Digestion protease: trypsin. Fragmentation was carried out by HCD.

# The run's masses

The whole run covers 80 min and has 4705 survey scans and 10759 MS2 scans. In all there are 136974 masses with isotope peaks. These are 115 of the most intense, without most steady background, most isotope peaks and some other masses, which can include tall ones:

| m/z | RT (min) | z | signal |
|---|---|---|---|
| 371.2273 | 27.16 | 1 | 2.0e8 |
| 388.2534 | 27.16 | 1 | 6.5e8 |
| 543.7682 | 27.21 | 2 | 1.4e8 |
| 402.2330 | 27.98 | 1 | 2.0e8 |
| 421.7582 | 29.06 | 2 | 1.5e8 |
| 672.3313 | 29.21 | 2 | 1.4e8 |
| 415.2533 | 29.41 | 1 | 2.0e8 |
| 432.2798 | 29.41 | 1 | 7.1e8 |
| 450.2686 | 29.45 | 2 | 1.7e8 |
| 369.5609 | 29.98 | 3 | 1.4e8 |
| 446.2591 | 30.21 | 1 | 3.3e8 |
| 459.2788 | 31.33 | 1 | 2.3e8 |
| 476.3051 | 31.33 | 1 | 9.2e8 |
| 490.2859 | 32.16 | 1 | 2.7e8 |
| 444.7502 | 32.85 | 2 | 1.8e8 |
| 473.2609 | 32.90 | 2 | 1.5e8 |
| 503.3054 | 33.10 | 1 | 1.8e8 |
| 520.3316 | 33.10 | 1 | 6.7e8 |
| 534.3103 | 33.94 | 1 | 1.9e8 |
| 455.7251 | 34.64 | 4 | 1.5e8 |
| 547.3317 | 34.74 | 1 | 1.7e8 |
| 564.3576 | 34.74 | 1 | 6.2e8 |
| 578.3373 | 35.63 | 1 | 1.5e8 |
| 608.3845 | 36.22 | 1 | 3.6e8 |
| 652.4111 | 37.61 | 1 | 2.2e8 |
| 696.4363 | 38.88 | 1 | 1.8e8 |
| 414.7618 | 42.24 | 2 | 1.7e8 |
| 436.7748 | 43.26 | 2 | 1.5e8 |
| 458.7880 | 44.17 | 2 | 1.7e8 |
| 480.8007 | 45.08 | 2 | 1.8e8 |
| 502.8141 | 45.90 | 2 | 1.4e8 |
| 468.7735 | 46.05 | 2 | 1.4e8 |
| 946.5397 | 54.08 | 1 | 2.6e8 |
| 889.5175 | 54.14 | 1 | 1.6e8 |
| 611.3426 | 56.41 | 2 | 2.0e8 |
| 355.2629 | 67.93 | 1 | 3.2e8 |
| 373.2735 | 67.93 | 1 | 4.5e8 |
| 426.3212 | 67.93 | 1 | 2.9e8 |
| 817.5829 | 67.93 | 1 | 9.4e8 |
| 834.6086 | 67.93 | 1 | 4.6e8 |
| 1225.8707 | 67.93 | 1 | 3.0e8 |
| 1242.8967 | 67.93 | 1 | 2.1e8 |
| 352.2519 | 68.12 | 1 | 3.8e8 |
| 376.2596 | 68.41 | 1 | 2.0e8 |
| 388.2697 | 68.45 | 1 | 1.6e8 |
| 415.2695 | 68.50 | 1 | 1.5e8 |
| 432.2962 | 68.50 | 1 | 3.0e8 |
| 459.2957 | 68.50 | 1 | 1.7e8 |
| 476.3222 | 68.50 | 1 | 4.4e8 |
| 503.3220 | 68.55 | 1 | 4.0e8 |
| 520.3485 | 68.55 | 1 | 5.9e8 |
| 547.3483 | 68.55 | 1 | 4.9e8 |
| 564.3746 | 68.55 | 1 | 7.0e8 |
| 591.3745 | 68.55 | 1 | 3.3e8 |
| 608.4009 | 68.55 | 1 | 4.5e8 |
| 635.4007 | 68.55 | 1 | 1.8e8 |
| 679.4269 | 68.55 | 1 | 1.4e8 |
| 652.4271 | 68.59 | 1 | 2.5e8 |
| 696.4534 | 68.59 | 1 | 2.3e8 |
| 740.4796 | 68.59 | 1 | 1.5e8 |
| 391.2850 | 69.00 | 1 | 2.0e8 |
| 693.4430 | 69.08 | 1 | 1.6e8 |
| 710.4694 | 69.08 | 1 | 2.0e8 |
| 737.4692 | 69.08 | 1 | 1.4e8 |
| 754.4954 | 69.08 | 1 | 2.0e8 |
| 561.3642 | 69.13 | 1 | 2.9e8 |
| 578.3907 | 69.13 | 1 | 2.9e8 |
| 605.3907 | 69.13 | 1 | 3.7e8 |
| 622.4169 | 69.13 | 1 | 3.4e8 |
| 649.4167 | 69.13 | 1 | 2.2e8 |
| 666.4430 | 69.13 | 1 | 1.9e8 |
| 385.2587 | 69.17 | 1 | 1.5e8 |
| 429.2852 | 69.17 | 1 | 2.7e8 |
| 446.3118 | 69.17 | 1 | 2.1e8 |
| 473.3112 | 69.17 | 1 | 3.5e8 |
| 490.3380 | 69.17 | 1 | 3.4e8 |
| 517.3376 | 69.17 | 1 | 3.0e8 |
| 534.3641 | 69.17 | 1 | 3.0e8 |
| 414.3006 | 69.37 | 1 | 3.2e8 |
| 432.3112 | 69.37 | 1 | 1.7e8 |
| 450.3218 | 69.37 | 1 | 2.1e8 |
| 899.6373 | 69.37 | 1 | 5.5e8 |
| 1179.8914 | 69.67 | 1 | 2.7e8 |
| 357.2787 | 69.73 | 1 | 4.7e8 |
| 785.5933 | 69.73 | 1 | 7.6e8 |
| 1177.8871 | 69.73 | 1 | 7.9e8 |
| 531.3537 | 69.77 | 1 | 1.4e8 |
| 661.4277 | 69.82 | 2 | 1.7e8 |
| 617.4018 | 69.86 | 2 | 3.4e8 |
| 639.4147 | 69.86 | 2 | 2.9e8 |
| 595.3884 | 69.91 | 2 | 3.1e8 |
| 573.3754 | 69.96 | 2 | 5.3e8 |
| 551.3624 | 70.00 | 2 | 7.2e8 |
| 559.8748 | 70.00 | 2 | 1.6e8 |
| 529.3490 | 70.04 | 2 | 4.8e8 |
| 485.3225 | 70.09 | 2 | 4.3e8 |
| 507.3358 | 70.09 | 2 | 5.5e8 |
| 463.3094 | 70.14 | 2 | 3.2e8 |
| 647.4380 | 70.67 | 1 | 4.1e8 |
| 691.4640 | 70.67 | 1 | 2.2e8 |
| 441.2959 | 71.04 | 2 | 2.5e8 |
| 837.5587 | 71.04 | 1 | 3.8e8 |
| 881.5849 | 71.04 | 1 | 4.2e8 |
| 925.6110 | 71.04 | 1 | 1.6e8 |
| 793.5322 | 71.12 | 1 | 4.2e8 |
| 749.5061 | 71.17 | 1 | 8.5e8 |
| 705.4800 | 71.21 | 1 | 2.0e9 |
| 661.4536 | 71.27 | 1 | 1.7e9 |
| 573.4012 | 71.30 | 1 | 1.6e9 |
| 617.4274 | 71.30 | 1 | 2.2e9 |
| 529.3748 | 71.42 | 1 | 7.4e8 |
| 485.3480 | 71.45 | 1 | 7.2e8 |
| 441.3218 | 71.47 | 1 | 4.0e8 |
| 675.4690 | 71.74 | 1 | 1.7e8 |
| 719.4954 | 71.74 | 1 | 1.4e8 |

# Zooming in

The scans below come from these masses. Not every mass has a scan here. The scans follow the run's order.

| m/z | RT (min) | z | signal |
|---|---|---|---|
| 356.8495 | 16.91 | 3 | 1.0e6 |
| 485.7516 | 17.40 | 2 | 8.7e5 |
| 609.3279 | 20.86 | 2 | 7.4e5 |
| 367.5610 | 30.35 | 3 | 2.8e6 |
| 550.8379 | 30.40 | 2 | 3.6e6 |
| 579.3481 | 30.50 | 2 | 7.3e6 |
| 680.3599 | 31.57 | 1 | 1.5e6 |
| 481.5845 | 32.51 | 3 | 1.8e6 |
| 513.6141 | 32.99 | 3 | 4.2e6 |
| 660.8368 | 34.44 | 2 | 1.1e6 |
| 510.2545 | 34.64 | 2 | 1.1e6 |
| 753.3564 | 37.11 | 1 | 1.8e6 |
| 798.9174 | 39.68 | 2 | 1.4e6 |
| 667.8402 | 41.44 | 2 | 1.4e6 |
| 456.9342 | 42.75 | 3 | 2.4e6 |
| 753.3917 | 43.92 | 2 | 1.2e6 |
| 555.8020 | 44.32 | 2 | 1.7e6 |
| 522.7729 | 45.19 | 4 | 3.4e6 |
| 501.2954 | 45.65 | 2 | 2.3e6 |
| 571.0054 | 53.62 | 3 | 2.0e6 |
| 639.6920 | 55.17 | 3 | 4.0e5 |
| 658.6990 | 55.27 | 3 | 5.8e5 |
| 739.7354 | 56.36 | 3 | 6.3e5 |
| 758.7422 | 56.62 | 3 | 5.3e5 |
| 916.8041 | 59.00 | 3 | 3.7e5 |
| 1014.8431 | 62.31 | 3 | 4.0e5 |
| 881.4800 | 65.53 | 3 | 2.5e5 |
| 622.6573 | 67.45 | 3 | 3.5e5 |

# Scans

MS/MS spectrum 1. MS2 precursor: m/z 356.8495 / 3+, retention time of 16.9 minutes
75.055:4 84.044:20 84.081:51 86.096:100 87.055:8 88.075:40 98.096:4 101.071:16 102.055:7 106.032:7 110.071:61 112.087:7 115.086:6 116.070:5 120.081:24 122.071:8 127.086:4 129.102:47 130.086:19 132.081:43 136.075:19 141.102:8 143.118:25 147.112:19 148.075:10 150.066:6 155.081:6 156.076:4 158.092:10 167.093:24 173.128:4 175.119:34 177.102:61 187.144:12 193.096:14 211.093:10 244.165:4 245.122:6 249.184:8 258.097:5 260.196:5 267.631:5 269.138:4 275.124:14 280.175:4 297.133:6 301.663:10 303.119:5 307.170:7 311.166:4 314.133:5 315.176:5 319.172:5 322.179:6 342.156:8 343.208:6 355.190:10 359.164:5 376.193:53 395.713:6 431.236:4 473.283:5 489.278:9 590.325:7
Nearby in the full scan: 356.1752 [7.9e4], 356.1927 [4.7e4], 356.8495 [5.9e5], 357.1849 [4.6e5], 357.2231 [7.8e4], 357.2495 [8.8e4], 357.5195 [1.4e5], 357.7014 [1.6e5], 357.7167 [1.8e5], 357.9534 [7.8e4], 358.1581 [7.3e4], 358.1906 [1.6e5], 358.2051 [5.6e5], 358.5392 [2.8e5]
What each peak is:
- Imm-L/I, 86.096
- Imm-H, 110.071
- y4, 376.193
- y1, 175.119
- Imm-F, 120.081
- y1-NH3, 158.092
- y7-H2O(2+), 355.190
- y5, 489.278
- b2, 342.156
- Imm-R-NH3, 112.087
- y6, 590.325
- y2-NH3, 245.122
- y4-NH3, 359.164
- y3, 319.172
Top candidate: FH[+57.0215]HTIGGSR
Confidence: 45%
Also possible: [+57.0215]-FHHTIGGSR, probability 25%
Localization is not certain.

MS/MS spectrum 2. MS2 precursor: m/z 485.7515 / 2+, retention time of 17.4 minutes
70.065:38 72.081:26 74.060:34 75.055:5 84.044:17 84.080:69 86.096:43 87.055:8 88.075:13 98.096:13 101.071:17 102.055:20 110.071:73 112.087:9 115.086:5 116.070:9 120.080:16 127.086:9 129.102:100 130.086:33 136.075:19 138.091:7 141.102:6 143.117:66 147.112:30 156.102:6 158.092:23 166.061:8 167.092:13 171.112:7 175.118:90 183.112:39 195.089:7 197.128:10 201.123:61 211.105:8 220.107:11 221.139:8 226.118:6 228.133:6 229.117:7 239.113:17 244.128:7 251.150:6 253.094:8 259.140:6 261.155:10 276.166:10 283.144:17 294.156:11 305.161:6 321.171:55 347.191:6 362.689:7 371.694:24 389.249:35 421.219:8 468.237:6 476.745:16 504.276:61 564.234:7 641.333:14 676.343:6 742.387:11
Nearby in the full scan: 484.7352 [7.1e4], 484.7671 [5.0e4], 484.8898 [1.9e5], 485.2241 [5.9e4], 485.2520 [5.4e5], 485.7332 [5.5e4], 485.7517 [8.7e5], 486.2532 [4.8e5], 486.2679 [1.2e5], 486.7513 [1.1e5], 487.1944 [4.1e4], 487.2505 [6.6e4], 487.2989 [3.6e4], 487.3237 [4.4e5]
What each peak is:
- y1, 175.118
- Imm-H, 110.071
- a2, 201.123
- y4, 504.276
- y5(2+), 321.171
- Imm-L/I, 86.096
- y3, 389.249
- Imm-T, 74.060
- Imm-V, 72.081
- y6(2+), 371.694
- y1-NH3, 158.092
- a1, 102.055
- Imm-E-H2O, 84.044
- TH internal, 239.113
- p-H2O(2+), 476.745
- y5, 641.333
- y6, 742.387
- y2, 276.166
- Imm-R-NH3, 112.087
- b2-H2O, 211.105
- HD internal, 253.094
- y6-H2O(2+), 362.689
- b2, 229.117
- y4-NH3(2+), 244.128
- b5-H2O, 564.234
- y2-NH3, 259.140
Top candidate: EVTHDITR
Confidence: 99%
Also possible: none found

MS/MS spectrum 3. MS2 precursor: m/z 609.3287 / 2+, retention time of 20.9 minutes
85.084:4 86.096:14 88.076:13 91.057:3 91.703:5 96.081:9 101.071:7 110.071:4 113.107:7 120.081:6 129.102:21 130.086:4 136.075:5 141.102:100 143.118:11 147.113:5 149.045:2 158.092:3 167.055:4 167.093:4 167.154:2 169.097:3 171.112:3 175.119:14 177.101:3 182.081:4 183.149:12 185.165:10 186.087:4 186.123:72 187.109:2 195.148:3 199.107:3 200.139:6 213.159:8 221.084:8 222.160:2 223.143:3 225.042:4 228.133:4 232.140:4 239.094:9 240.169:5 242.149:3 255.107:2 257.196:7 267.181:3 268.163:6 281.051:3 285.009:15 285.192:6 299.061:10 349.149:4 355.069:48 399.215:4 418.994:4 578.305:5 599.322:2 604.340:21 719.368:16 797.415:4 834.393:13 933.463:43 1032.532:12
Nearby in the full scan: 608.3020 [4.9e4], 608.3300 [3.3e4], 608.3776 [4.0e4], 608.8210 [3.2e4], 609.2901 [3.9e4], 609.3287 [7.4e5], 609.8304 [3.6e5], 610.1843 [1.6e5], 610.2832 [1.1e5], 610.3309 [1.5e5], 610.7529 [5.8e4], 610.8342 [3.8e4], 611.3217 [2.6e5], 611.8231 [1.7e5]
What each peak is:
- b1, 186.123
- y8, 933.463
- y5, 604.340
- y6, 719.368
- Imm-L/I, 86.096
- y1, 175.119
- y7, 834.393
- y9, 1032.532
- a2, 257.196
- b2-NH3, 268.163
- b2, 285.192
- y1-NH3, 158.092
- b2-H2O, 267.181
Top candidate: [+57.0215]-KVVDDTNITR
Confidence: 80%
Also possible: K[+57.0215]VVDDTNITR, probability 10%
Localization is not certain.

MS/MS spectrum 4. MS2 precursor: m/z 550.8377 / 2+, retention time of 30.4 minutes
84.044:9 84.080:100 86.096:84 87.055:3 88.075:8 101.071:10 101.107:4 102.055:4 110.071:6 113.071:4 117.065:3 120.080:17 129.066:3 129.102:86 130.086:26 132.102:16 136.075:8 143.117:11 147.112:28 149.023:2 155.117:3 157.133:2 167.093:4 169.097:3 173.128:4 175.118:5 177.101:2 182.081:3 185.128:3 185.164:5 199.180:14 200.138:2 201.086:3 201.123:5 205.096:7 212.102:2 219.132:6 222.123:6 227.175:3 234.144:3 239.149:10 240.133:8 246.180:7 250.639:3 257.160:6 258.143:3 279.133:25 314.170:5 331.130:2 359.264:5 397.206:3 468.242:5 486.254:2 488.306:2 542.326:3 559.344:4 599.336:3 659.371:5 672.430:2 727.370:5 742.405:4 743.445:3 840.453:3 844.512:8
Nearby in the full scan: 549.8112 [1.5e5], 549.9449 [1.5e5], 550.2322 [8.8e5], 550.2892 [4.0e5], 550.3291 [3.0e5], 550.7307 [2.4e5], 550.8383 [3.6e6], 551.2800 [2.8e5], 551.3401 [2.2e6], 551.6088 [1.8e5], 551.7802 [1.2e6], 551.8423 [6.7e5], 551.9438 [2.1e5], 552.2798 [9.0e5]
What each peak is:
- Imm-K-NH3, 84.080
- y1-H2O, 129.102
- Imm-L/I, 86.096
- y1, 147.112
- y1-NH3, 130.086
- Imm-Q, 101.071
- b2-H2O, 239.149
- Imm-E-H2O, 84.044
- b2-NH3, 240.133
- y8, 844.512
- y2, 246.180
- b2, 257.160
- LAE internal, 314.170
- y3, 359.264
- a1, 101.107
- y5, 559.344
- Imm-E, 102.055
- b7, 742.405
- b5, 542.326
- y4, 488.306
- y6, 672.430
Top candidate: KQTALAELVK
Confidence: 99%
Also possible: none found

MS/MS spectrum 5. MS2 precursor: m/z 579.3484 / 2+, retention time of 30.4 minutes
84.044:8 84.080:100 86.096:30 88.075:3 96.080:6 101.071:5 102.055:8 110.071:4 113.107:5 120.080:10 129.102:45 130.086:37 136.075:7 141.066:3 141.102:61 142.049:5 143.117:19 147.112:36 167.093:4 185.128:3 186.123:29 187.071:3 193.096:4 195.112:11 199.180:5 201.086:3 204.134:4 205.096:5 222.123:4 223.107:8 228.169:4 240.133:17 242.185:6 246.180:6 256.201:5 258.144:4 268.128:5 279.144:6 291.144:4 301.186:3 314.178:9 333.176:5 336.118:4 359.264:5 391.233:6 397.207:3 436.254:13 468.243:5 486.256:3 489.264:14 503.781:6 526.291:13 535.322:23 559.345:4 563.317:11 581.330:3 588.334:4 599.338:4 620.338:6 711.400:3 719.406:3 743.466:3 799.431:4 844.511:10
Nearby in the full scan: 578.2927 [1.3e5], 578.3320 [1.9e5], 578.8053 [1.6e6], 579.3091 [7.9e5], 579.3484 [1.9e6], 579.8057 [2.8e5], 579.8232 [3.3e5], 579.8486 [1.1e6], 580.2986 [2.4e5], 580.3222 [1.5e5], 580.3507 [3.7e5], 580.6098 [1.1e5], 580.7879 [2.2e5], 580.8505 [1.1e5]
Compared with scan 4, the neutral mass is about 57.02 Da heavier. Recurring here: scan 4's y1, y2, y3, y5 and y8. Shifted by that mass: that scan's b2 to 314.178, b7 to 799.431.
What each peak is:
- Imm-K-NH3, 84.080
- y1-H2O, 129.102
- y1-NH3, 130.086
- y1, 147.112
- Imm-L/I, 86.096
- b1, 186.123
- y8, 844.511
- b2, 314.178
- Imm-E-H2O, 84.044
- Imm-E, 102.055
- y2, 246.180
- y3, 359.264
- Imm-Q, 101.071
- y2-H2O, 228.169
- b7, 799.431
- y5, 559.345
- y7, 743.466
Top candidate: [+57.0215]-KQTALAELVK
Confidence: 70%
Also possible: K[+57.0215]QTALAELVK, probability 15%
Localization is not certain.

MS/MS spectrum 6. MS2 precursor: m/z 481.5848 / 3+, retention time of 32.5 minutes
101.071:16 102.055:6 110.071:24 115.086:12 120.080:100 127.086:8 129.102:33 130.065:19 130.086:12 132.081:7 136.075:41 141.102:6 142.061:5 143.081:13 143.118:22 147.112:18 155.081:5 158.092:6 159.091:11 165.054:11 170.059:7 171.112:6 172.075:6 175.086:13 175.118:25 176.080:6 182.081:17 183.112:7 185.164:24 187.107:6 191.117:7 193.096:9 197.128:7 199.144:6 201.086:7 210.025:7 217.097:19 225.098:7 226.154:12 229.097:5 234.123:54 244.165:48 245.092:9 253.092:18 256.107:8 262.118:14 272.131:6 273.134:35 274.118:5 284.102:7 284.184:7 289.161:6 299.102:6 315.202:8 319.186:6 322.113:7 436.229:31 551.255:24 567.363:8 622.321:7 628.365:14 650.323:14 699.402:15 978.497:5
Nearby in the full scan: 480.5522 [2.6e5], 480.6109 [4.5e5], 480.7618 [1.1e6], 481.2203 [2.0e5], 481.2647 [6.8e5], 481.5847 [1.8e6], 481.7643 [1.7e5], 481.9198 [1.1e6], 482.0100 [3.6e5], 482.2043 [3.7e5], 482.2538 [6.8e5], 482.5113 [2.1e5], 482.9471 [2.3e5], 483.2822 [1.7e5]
What each peak is:
- Imm-F, 120.080
- y3, 436.229
- y1, 175.118
- y4, 551.255
- a2, 185.164
- Imm-H, 110.071
- Imm-Q, 101.071
- y5, 650.323
- y2-NH3, 272.131
- y1-NH3, 158.092
- y2, 289.161
- y8, 978.497
Top candidate: VIDHSIQVDFNR
Confidence: 99%
Also possible: none found

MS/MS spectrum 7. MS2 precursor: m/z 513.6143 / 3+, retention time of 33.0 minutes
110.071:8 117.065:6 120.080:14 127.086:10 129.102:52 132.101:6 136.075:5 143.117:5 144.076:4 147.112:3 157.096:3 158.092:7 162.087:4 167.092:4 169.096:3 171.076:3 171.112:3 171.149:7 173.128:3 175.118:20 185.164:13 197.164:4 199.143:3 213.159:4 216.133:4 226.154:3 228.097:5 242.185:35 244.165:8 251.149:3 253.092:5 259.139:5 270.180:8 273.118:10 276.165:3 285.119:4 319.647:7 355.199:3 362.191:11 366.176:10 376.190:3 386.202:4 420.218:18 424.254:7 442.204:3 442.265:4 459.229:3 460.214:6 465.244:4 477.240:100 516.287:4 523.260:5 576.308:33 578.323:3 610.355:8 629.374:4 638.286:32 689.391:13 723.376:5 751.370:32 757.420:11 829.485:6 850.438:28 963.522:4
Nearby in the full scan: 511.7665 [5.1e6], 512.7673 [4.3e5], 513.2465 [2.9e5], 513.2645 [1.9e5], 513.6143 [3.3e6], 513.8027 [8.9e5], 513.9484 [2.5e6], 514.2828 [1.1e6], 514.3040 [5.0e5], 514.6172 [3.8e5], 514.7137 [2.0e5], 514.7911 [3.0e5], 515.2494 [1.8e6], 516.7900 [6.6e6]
What each peak is:
- y5, 477.240
- VG-CO internal, 129.102
- y6, 576.308
- b6, 751.370
- b5, 638.286
- b7, 850.438
- y1, 175.118
- y4, 420.218
- y7, 689.391
- IV-CO internal, 185.164
- IHD internal, 366.176
- b2, 273.118
- LVG internal, 270.180
- Imm-H, 110.071
- b5(2+), 319.647
- y1-NH3, 158.092
- a1, 117.065
- y5-NH3, 460.214
- HD internal, 253.092
- y2-NH3, 259.139
- b4, 523.260
- a6, 723.376
- b3, 386.202
- y9-H2O(2+), 442.265
- IV internal, 213.159
- b8, 963.522
- HDIV internal, 465.244
- y2, 276.165
- b6(2+), 376.190
- y5-H2O, 459.229
- IH internal, 251.149
- VG internal, 157.096
Top candidate: [+57.0215]-SQIHDIVLVGGSTR
Confidence: 70%
Also possible: none found

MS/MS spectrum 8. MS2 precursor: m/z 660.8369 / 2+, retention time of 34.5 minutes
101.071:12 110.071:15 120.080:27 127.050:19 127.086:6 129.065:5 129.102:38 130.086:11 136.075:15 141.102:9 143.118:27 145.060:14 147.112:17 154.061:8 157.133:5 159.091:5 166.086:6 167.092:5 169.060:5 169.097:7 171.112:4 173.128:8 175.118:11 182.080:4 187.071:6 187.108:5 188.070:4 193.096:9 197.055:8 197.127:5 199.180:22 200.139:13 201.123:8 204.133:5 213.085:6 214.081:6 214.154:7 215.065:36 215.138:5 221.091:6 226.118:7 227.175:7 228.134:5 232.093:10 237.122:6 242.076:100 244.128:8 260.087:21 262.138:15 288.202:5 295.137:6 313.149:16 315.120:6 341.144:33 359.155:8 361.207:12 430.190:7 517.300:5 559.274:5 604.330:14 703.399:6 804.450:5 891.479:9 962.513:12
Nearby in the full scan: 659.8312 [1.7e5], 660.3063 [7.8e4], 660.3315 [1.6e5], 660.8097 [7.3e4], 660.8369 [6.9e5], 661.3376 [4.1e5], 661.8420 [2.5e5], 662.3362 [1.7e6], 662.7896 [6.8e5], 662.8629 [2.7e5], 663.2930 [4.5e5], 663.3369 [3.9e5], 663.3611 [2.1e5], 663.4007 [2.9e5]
What each peak is:
- b2-H2O, 242.076
- y1-H2O, 129.102
- b3-H2O, 341.144
- VA-CO internal, 143.118
- b2, 260.087
- y1, 147.112
- y2, 262.138
- a1, 145.060
- y6, 604.330
- y3, 361.207
- y10, 962.513
- y1-NH3, 130.086
- a2, 232.093
- y9, 891.479
- TV-CO internal, 173.128
- b3, 359.155
- y2-H2O, 244.128
- TV internal, 201.123
- SV-H2O internal, 169.097
- b4, 430.190
- y7, 703.399
- SV internal, 187.108
- y8, 804.450
- y5, 517.300
- VA internal, 171.112
Top candidate: [+57.0215]-DSVASTVSGVVDK
Confidence: 70%
Also possible: none found

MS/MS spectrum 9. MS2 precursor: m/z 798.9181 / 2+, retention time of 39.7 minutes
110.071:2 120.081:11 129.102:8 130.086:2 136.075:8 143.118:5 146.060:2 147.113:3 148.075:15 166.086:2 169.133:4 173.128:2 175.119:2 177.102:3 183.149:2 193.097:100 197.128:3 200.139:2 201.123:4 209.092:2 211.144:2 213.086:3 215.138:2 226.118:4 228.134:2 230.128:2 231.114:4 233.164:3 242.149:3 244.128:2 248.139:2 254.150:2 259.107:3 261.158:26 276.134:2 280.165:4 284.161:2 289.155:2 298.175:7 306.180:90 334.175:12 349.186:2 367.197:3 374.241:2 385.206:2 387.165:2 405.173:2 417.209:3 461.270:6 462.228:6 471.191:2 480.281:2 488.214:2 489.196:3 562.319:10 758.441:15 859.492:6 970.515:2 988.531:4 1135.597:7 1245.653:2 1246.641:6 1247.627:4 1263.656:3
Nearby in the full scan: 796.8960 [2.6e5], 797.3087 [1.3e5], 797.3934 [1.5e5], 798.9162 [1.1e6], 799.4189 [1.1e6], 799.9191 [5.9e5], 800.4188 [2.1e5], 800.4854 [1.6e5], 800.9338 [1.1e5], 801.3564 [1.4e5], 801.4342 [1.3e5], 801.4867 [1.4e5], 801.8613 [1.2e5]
What each peak is:
- a1, 193.097
- a2, 306.180
- y2, 261.158
- y7, 758.441
- b2, 334.175
- Imm-F, 120.081
- y5, 562.319
- Imm-Y, 136.075
- y1-H2O, 129.102
- y10, 1135.597
- TPV internal, 298.175
- y11-NH3, 1246.641
- y8, 859.492
- y4, 461.270
- b3, 462.228
- PV-CO internal, 169.133
- y9, 988.531
- TPV-H2O internal, 280.165
- VT internal, 201.123
- PV internal, 197.128
- y1, 147.113
- y11, 1263.656
- IQ internal, 242.149
- y2-NH3, 244.128
- PVTS internal, 385.206
- QF internal, 276.134
- y3, 374.241
- VT-CO internal, 173.128
- y11-H2O, 1245.653
- QFE internal, 405.173
- y1-NH3, 130.086
- QF-CO internal, 248.139
- QFE-H2O internal, 387.165
- IN internal, 228.134
- y9-H2O, 970.515
- IN-CO internal, 200.139
Top candidate: [+57.0215]-YIQFETPVTSINK
Confidence: 70%
Also possible: none found

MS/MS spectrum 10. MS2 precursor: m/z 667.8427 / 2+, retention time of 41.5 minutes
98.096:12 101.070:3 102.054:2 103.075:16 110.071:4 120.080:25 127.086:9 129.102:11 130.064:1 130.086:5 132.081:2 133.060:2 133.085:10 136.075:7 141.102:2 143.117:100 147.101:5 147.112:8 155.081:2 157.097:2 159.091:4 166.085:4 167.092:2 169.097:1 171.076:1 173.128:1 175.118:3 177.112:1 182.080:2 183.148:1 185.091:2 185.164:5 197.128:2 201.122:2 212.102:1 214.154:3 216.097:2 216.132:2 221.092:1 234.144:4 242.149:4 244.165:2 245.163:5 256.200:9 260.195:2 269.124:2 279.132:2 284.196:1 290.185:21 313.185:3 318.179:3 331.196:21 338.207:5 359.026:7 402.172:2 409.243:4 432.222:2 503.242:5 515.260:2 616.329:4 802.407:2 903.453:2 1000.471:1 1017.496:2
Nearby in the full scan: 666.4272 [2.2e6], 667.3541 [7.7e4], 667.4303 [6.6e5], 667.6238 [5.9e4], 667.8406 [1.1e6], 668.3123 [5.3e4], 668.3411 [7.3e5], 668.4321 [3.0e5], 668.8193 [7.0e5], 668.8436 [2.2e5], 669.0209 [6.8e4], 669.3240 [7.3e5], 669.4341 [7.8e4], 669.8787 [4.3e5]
What each peak is:
- a1, 143.117
- Imm-F, 120.080
- y3, 331.196
- a2, 290.185
- y1-H2O, 129.102
- y1, 147.112
- y1-NH3, 130.086
- y5, 503.242
- y2, 234.144
- Imm-W, 159.091
- y6, 616.329
- b2, 318.179
- y3-H2O, 313.185
- PS internal, 185.091
- NT internal, 216.097
- y9, 1017.496
- y7, 802.407
- b4-H2O, 515.260
- PS-CO internal, 157.097
- y8, 903.453
- y2-H2O, 216.132
- b3, 432.222
- y9-NH3, 1000.471
Top candidate: [+57.0215]-IFNTWLGDPSK
Confidence: 75%
Also possible: none found

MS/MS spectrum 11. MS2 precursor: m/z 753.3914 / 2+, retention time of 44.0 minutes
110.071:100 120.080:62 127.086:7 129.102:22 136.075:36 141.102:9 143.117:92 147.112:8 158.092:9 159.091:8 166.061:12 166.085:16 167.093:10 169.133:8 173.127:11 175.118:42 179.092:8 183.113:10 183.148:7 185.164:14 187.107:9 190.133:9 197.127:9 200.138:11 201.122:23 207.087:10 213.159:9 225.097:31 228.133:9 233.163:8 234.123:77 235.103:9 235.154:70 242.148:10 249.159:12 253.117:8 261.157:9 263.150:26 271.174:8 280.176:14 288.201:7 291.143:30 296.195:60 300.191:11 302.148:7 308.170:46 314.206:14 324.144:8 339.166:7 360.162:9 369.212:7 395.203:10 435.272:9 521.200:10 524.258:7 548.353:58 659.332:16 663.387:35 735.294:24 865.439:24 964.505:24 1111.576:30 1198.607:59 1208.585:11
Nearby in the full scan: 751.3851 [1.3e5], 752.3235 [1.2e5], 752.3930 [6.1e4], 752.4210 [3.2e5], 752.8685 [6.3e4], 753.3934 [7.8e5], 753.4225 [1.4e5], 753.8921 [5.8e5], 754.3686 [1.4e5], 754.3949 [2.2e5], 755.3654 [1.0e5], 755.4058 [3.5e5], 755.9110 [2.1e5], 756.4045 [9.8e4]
What each peak is:
- Imm-H, 110.071
- Imm-F, 120.080
- y10, 1198.607
- y4, 548.353
- b2, 308.170
- y1, 175.118
- y5, 663.387
- y9, 1111.576
- y7, 865.439
- y8, 964.505
- a2, 280.176
- b3, 395.203
- y1-NH3, 158.092
- y3, 435.272
- y2-NH3, 271.174
- y2, 288.201
- b4-H2O, 524.258
Top candidate: LH[+57.0215]SFVSDDIFLR
Confidence: 40%
Also possible: [+57.0215]-LHSFVSDDIFLR, probability 30%
Localization is not certain.

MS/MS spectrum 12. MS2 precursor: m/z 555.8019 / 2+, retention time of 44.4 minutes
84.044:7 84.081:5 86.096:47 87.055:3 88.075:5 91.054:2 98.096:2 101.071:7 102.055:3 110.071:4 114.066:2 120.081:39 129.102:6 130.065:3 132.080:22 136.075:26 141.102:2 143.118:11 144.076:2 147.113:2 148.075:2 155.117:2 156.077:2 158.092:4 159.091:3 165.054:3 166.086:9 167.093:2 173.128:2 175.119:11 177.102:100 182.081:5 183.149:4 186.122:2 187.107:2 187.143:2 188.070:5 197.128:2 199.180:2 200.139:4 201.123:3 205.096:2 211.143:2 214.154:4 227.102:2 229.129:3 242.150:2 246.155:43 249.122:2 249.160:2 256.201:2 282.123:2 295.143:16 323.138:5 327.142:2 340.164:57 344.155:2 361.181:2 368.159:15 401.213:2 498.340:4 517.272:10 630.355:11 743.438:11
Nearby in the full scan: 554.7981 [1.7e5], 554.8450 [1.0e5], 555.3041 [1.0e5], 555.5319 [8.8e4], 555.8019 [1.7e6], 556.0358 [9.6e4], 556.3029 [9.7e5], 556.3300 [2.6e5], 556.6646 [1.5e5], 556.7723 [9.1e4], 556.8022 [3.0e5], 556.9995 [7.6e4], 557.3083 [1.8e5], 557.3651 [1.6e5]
What each peak is:
- a1, 177.102
- a2, 340.164
- Imm-L/I, 86.096
- y2, 246.155
- Imm-F, 120.081
- Imm-Y, 136.075
- b2, 368.159
- y1, 175.119
- y7, 743.438
- y6, 630.355
- y5, 517.272
- y1-NH3, 158.092
- y2-NH3, 229.129
- y3-NH3, 344.155
- b1, 205.096
- y3, 361.181
Top candidate: [+57.0215]-FYLLGVDAR
Confidence: 90%
Also possible: none found

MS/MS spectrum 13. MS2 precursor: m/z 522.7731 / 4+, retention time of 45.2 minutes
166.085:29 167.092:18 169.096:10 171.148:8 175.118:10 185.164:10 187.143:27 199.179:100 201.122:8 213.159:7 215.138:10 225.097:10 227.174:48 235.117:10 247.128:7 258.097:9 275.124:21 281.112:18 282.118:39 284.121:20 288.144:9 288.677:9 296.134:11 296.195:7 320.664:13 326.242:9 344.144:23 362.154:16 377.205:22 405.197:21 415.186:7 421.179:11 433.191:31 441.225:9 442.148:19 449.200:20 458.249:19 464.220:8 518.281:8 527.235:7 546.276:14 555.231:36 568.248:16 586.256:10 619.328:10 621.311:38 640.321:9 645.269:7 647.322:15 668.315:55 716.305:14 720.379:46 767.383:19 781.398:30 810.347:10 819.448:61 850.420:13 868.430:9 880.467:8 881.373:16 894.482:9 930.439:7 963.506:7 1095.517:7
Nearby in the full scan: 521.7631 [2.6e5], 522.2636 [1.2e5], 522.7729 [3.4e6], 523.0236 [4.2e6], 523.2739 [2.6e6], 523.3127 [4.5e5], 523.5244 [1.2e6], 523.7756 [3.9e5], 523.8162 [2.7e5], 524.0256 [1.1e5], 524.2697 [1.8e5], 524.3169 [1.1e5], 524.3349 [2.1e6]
What each peak is: no assignments
Top candidate: unidentified

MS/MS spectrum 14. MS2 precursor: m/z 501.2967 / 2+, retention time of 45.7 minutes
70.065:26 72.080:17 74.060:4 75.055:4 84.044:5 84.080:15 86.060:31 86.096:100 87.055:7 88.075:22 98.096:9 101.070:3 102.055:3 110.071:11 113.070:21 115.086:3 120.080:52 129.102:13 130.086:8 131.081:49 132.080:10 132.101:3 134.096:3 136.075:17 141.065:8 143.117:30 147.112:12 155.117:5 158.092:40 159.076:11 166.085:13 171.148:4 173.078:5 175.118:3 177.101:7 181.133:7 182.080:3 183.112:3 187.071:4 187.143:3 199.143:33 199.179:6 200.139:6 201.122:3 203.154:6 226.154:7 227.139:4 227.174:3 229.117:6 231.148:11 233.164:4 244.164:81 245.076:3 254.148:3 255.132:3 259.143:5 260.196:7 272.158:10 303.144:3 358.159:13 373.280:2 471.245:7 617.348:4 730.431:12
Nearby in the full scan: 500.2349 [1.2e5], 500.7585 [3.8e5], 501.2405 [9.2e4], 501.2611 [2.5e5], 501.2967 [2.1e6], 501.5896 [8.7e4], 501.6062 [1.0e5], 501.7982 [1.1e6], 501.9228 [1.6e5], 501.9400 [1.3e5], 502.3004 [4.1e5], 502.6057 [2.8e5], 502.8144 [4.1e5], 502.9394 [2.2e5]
What each peak is:
- Imm-L/I, 86.096
- a2, 244.164
- a1, 131.081
- Imm-K-NH3, 84.080
- LDE internal, 358.159
- y1-H2O, 129.102
- y6, 730.431
- y1, 147.112
- b1, 159.076
- b2, 272.158
- y1-NH3, 130.086
- ILDE internal, 471.245
- y2, 260.196
- Imm-E-H2O, 84.044
- y5, 617.348
- Imm-T, 74.060
- b2-H2O, 254.148
- Imm-E, 102.055
- y3, 373.280
Top candidate: [+57.0215]-TILDELLK
Confidence: 55%
Also possible: [+57.0215]-TIIDELIK, probability 20%
These differ only by I and L, which have the same mass.

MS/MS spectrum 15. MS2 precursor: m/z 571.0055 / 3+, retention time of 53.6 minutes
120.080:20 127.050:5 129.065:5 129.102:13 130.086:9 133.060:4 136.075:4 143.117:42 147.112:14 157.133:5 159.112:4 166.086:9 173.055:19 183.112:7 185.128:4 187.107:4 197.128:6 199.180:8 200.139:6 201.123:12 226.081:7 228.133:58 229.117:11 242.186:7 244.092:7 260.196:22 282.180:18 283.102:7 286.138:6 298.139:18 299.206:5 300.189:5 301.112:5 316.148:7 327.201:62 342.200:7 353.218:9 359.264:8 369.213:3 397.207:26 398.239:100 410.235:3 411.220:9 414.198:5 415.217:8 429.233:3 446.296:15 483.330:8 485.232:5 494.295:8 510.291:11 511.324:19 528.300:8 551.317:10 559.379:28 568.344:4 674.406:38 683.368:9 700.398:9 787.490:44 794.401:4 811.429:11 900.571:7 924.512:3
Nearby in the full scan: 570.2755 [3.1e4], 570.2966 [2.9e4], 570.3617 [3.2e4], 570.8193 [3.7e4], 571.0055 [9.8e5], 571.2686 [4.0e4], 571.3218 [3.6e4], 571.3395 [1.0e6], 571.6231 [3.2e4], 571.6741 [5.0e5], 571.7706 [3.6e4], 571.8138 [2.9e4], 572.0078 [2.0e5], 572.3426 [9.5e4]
What each peak is:
- b4, 398.239
- b3, 327.201
- b2, 228.133
- y7, 787.490
- a1, 143.117
- y6, 674.406
- y5, 559.379
- y2, 260.196
- b5, 511.324
- GD internal, 173.055
- LSV-H2O internal, 282.180
- DLS-H2O internal, 298.139
- y4, 446.296
- y1, 147.112
- y1-H2O, 129.102
- LS internal, 201.123
- b8, 811.429
- LD internal, 229.117
- y1-NH3, 130.086
- b7, 683.368
- DLSV internal, 415.217
- a5, 483.330
- y3, 359.264
- LS-H2O internal, 183.112
- y8, 900.571
- ILD internal, 342.200
- DLS internal, 316.148
- y2-H2O, 242.186
- DQ internal, 244.092
- IGD internal, 286.138
- a2, 200.139
- GDQ internal, 301.112
- LSV internal, 300.189
- AI-CO internal, 157.133
- a3, 299.206
- IGDQ internal, 414.198
- b6, 568.344
- SV internal, 187.107
- SV-CO internal, 159.112
- AI internal, 185.128
- b8-NH3, 794.401
- b9, 924.512
- LDLS internal, 429.233
Top candidate: [+57.0215]-IGVAIGDQILDLSVIK
Confidence: 75%
Also possible: none found

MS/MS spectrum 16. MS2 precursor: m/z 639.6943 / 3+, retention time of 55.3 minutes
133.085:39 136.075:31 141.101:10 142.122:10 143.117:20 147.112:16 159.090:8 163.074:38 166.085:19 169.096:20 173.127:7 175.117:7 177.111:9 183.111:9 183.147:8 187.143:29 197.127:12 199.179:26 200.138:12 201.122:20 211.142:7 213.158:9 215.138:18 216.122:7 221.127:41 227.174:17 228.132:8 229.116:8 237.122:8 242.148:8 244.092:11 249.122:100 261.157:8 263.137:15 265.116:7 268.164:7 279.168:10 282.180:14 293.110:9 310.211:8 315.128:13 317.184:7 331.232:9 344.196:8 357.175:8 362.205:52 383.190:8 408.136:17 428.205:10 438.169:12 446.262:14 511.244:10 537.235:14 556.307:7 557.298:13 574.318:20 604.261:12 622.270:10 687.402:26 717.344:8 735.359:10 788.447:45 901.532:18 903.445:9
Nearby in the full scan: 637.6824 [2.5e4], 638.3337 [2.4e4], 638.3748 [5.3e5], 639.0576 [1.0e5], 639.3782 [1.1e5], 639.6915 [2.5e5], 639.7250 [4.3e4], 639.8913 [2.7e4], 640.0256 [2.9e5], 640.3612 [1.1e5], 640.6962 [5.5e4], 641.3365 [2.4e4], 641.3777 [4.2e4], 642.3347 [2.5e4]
What each peak is:
- y7, 788.447
- Imm-Y, 136.075
- a2, 187.143
- y6, 687.402
- y5, 574.318
- b2, 215.138
- y8, 901.532
- YED internal, 408.136
- y1, 147.112
- LPA internal, 282.180
- y4, 446.262
- QDA internal, 315.128
- y5-NH3, 557.298
- b5-H2O, 604.261
- b2-H2O, 197.127
- b5, 622.270
- b6, 735.359
- b8, 903.445
- y3, 331.232
- IQD internal, 357.175
- b6-H2O, 717.344
- y5-H2O, 556.307
Top candidate: ITYEDLPAIITIQDAIK
Confidence: 90%
Also possible: none found

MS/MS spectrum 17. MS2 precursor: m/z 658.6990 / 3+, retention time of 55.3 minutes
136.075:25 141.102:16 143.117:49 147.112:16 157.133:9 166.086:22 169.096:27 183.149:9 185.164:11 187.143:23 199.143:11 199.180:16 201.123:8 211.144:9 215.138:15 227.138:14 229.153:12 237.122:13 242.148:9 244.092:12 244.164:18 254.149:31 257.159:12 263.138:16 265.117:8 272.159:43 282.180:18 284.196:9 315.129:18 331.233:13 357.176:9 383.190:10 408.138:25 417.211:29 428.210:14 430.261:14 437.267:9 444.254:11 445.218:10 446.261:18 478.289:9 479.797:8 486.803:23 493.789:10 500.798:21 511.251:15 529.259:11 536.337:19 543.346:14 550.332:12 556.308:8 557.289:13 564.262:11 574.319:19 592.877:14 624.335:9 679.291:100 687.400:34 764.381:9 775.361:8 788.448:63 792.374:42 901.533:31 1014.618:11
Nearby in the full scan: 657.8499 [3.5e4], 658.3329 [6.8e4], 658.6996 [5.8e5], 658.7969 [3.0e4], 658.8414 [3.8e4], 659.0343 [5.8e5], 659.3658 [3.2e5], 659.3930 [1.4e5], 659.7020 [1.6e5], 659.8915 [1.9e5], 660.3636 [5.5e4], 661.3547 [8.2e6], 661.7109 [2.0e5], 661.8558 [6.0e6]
Against scan 16, the neutral mass is about 57.01 Da heavier. The peaks in common include that scan's y1, y3, y4, y5, y6, y7 and y8. Shifted by that mass: scan 16's b2 to 272.159, b5 to 679.291, b6 to 792.374.
What each peak is:
- b5, 679.291
- y7, 788.448
- a1, 143.117
- b2, 272.159
- b6, 792.374
- y6, 687.400
- y8, 901.533
- b2-H2O, 254.149
- b3-H2O, 417.211
- PA internal, 169.096
- YED internal, 408.138
- Imm-Y, 136.075
- IT-CO internal, 187.143
- y5, 574.319
- QDA internal, 315.129
- a2, 244.164
- y4, 446.261
- LPA internal, 282.180
- y1, 147.112
- PA-CO internal, 141.102
- IT internal, 215.138
- IQDA internal, 428.210
- y3, 331.233
- TY-CO internal, 237.122
- y5-NH3, 557.289
- QD internal, 244.092
- b4, 564.262
- y9, 1014.618
- IQ internal, 242.148
- a6, 764.381
- LP internal, 211.144
- IQD internal, 357.176
- LP-CO internal, 183.149
- TY internal, 265.117
- y5-H2O, 556.308
Top candidate: [+57.0215]-ITYEDLPAIITIQDAIK
Confidence: 75%
Also possible: none found

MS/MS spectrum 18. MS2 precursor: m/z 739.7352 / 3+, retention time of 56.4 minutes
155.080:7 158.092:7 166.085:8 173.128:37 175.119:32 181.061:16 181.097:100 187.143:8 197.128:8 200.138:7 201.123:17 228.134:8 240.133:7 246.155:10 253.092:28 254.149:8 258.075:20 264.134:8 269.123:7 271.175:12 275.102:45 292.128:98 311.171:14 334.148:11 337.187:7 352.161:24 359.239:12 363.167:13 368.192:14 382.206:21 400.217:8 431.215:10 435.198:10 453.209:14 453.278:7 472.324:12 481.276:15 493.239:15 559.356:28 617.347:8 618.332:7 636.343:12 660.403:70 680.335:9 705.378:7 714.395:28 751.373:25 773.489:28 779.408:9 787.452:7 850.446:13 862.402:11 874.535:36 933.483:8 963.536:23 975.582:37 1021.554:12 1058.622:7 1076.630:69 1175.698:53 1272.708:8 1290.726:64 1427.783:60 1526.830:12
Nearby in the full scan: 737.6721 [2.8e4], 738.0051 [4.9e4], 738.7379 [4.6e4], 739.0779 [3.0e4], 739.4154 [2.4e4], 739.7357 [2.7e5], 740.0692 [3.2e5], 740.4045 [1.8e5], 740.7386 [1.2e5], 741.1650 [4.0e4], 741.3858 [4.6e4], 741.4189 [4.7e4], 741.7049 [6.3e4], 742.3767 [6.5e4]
What each peak is:
- b2, 292.128
- y6, 660.403
- y10, 1076.630
- y12, 1290.726
- y13, 1427.783
- y11, 1175.698
- b2-NH3, 275.102
- y9, 975.582
- TV-CO internal, 173.128
- y8, 874.535
- y1, 175.119
- HD internal, 253.092
- y7, 773.489
- y13(2+), 714.395
- y5, 559.356
- VHD internal, 352.161
- y19(2+), 963.536
- TV internal, 201.123
- TVHD internal, 453.209
- b3, 363.167
- y3, 359.239
- y5-H2O(2+), 271.175
- y4, 472.324
- y2, 246.155
- a2, 264.134
- y12-H2O, 1272.708
- GGL internal, 228.134
- y10-H2O, 1058.622
- y1-NH3, 158.092
Top candidate: YQAGGLTVHDVTTTLTSLLAR
Confidence: 99%
Also possible: none found

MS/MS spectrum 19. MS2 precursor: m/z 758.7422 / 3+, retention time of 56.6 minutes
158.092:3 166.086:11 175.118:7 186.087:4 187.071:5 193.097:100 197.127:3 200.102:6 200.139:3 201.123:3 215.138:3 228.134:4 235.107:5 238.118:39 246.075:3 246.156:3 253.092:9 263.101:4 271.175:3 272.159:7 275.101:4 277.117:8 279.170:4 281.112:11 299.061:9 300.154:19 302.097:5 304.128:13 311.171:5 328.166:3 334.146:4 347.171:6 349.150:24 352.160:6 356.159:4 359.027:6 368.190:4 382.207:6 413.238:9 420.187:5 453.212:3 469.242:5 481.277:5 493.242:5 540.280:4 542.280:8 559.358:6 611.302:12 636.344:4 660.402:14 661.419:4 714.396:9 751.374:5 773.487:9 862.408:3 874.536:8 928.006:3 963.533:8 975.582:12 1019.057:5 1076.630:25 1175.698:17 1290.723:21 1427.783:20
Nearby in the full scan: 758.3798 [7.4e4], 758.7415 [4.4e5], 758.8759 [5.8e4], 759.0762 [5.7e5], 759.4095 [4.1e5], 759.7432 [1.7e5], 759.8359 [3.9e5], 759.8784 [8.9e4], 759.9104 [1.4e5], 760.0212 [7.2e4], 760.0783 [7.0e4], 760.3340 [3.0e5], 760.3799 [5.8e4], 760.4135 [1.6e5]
Relative to scan 18, the neutral mass is about 57.02 Da heavier. Recurring here: scan 18's y8, y9, y10, y11, y12, y13, y13(2+) and y19(2+). Shifted by that mass: scan 18's b2 to 349.150, b3 to 420.187.
What each peak is:
- a1, 193.097
- y10, 1076.630
- b2, 349.150
- y12, 1290.723
- y13, 1427.783
- y11, 1175.698
- y6, 660.402
- y9, 975.582
- HD internal, 253.092
- y13(2+), 714.396
- y7, 773.487
- y8, 874.536
- y19(2+), 963.533
- GLT internal, 272.159
- y1, 175.118
- VHD internal, 352.160
- QA internal, 200.102
- y5, 559.358
- b14(2+), 751.374
- y20-NH3(2+), 1019.057
- b3, 420.187
- AGG internal, 186.087
- GGL internal, 228.134
- y1-NH3, 158.092
- TVHD internal, 453.212
- LT-H2O internal, 197.127
- LT internal, 215.138
- y2, 246.156
- TV internal, 201.123
- y5-H2O(2+), 271.175
Top candidate: [+57.0215]-YQAGGLTVHDVTTTLTSLLAR
Confidence: 70%
Also possible: none found

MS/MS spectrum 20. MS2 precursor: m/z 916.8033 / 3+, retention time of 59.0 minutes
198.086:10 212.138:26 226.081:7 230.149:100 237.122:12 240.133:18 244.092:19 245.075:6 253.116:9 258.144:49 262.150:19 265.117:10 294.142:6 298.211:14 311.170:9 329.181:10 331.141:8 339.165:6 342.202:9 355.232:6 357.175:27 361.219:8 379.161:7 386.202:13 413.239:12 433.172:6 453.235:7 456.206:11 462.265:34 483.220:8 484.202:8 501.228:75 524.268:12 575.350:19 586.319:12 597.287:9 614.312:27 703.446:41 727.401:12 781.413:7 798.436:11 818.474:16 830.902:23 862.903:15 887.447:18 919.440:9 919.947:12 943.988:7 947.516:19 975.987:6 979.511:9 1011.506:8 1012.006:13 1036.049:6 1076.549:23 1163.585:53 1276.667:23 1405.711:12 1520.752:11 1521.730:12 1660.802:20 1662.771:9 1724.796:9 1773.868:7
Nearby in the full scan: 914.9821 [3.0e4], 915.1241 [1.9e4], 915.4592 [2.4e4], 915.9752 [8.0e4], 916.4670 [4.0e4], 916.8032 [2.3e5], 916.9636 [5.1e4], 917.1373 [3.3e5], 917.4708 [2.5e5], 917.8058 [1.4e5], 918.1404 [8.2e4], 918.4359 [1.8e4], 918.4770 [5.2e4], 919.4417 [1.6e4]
What each peak is:
- a2, 230.149
- b4, 501.228
- y10, 1163.585
- b2, 258.144
- y6, 703.446
- y4, 462.265
- b5, 614.312
- LQD internal, 357.175
- y15-CH4SO(2+), 830.902
- y11, 1276.667
- y9, 1076.549
- y15-CH4SO, 1660.802
- y8, 947.516
- y2, 262.150
- QD internal, 244.092
- y5, 575.350
- y16-CH4SO(2+), 887.447
- b2-H2O, 240.133
- y7, 818.474
- y15(2+), 862.903
- IIA internal, 298.211
- b3, 386.202
- y18(2+) 13C, 1012.006
- y16(2+) 13C, 919.947
- DIIA internal, 413.239
- y12, 1405.711
- a5, 586.319
- b6, 727.401
- y13, 1520.752
- b7, 798.436
- DII internal, 342.202
- y15, 1724.796
- y16(2+), 919.440
- b5-NH3, 597.287
- y18-CH4SO(2+), 979.511
- y3, 361.219
- b4-NH3, 484.202
- b4-H2O, 483.220
- y18(2+), 1011.506
- y17-CH4SO(2+), 943.988
- b7-NH3, 781.413
- AILG internal, 355.232
- LGM[+15.9949]D internal, 433.172
- DE internal, 245.075
- y17(2+), 975.987
Top candidate: [+57.0215]-SLQDIIAILGM[+15.9949]DELSEEDKLTVSR
Confidence: 75%
Also possible: none found

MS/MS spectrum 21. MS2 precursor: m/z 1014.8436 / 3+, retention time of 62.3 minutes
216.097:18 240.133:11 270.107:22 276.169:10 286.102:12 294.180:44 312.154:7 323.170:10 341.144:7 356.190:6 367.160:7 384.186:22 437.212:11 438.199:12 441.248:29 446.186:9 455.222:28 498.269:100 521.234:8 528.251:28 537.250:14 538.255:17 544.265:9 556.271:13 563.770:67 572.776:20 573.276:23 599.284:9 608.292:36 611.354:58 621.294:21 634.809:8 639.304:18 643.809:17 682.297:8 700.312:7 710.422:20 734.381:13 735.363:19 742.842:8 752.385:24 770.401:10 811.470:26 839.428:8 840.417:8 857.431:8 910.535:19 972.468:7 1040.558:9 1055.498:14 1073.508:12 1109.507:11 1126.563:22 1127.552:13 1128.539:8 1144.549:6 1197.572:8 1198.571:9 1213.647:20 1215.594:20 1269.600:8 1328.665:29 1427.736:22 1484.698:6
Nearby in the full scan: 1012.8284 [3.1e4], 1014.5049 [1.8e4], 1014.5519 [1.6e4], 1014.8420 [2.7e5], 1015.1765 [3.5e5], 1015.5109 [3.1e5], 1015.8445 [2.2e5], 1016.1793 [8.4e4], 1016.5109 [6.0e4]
What each peak is:
- y4, 498.269
- y5, 611.354
- y2, 294.180
- y3, 441.248
- y12, 1328.665
- b5, 455.222
- y7, 811.470
- b8-H2O, 752.385
- b4, 384.186
- y13, 1427.736
- y6, 710.422
- y11, 1213.647
- b13, 1215.594
- y8, 910.535
- b7-H2O, 639.304
- b2, 216.097
- b6-H2O, 538.255
- b11-H2O, 1055.498
- b6, 556.271
- b11, 1073.508
- PAA internal, 240.133
- b5-H2O, 437.212
- b8, 770.401
- y2-H2O, 276.169
- b13-H2O 13C, 1198.571
- b9-H2O, 839.428
- b13-H2O, 1197.572
- b9, 857.431
- y22-NH3(2+), 1128.539
- b10, 972.468
- b12, 1144.549
- a4, 356.190
Top candidate: [+57.0215]-TGPAATTLSDTAAAESLVDSSEVTVIGFFK
Confidence: 50%
Also possible: none found

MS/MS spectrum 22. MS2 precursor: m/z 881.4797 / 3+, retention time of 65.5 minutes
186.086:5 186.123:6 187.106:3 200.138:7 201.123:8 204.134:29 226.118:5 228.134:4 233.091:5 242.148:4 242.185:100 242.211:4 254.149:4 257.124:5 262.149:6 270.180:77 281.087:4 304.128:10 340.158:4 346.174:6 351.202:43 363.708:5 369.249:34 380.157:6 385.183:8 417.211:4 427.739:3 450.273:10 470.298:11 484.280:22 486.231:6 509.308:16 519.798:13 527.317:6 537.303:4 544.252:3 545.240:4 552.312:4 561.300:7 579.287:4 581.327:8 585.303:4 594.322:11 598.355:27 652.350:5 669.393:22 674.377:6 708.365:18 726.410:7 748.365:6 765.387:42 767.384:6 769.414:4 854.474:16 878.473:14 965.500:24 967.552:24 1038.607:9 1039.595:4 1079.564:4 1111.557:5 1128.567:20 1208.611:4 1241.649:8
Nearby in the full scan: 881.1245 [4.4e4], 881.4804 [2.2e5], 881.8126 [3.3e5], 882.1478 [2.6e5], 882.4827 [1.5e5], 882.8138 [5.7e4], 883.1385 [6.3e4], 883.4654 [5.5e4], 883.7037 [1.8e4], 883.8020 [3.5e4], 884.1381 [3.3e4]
What each peak is:
- a2, 242.185
- b2, 270.180
- y3, 351.202
- y8, 765.387
- b3, 369.249
- y2, 204.134
- b6, 598.355
- y10, 965.500
- b10, 967.552
- b7, 669.393
- y11, 1128.567
- y7, 708.365
- b9, 854.474
- b5-H2O, 509.308
- y9, 878.473
- b4, 470.298
- y6, 594.322
- y4, 450.273
- VT internal, 201.123
- y12, 1241.649
- b8, 726.410
- y7-NH3(2+), 346.174
- y2-H2O, 186.123
- b5, 527.317
- y8-NH3, 748.365
- AGQ internal, 257.124
- GQ internal, 186.086
- QI internal, 242.148
- y5, 537.303
- y2-NH3, 187.106
Top candidate: [+57.0215]-VLVTGAAGQIAYSLLYSIGNGSVFGK
Confidence: 75%
Also possible: none found

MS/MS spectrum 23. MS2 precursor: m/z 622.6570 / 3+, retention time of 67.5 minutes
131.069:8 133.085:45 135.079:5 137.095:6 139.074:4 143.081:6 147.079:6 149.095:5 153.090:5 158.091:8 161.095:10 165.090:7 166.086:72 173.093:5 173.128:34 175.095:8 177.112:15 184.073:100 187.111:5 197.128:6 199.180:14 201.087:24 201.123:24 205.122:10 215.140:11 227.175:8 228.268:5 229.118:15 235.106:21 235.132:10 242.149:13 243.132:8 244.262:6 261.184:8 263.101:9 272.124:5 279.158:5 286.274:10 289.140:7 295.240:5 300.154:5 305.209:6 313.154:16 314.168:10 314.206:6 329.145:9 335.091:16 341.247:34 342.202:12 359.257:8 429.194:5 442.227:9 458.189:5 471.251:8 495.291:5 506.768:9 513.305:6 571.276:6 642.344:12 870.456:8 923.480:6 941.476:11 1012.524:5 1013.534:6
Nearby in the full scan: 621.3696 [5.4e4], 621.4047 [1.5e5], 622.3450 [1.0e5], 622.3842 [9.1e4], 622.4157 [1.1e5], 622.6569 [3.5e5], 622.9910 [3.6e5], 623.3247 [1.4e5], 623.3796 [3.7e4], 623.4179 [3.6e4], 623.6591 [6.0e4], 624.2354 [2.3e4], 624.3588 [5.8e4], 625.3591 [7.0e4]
What each peak is:
- y1, 166.086
- a2, 173.128
- b2, 201.123
- y2, 313.154
- LID internal, 342.202
- b6, 642.344
- AEI internal, 314.168
- QAE internal, 329.145
- IQAE internal, 442.227
- b8, 870.456
- b3, 314.206
- b9-H2O, 923.480
- b5, 513.305
- AAE internal, 272.124
- b5-H2O, 495.291
- AEID internal, 429.194
- b10, 1012.524
- IDA internal, 300.154
Top candidate: TVIQAEIDAAAELIDFF
Confidence: 99%
Also possible: none found

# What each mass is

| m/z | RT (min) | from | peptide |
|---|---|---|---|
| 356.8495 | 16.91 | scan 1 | FH[+57.0215]HTIGGSR (only a guess) |
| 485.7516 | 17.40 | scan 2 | EVTHDITR |
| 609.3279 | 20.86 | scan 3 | [+57.0215]-KVVDDTNITR (site uncertain) |
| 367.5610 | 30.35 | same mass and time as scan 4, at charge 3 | KQTALAELVK |
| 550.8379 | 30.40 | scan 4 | KQTALAELVK |
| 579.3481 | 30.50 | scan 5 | [+57.0215]-KQTALAELVK (site uncertain) |
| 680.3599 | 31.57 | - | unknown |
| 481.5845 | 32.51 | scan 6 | VIDHSIQVDFNR |
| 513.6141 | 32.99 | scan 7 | [+57.0215]-SQIHDIVLVGGSTR (uncertain) |
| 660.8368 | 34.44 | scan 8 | [+57.0215]-DSVASTVSGVVDK (uncertain) |
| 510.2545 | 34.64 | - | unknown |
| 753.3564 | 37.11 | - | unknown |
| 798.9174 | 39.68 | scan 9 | [+57.0215]-YIQFETPVTSINK (uncertain) |
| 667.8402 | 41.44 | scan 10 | [+57.0215]-IFNTWLGDPSK (uncertain) |
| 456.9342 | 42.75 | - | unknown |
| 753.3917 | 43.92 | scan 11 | LH[+57.0215]SFVSDDIFLR (only a guess) |
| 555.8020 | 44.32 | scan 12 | [+57.0215]-FYLLGVDAR |
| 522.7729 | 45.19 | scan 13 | unknown |
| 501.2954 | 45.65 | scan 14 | [+57.0215]-TILDELLK (uncertain) |
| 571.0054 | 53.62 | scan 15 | [+57.0215]-IGVAIGDQILDLSVIK (uncertain) |
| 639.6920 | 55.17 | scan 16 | ITYEDLPAIITIQDAIK |
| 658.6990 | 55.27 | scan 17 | [+57.0215]-ITYEDLPAIITIQDAIK (uncertain) |
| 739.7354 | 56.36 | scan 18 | YQAGGLTVHDVTTTLTSLLAR |
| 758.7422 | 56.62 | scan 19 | [+57.0215]-YQAGGLTVHDVTTTLTSLLAR (uncertain) |
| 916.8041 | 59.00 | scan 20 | [+57.0215]-SLQDIIAILGM[+15.9949]DELSEEDKLTVSR (uncertain) |
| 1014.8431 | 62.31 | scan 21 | [+57.0215]-TGPAATTLSDTAAAESLVDSSEVTVIGFFK (only a guess) |
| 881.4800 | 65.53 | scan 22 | [+57.0215]-VLVTGAAGQIAYSLLYSIGNGSVFGK (uncertain) |
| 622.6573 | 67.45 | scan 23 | TVIQAEIDAAAELIDFF |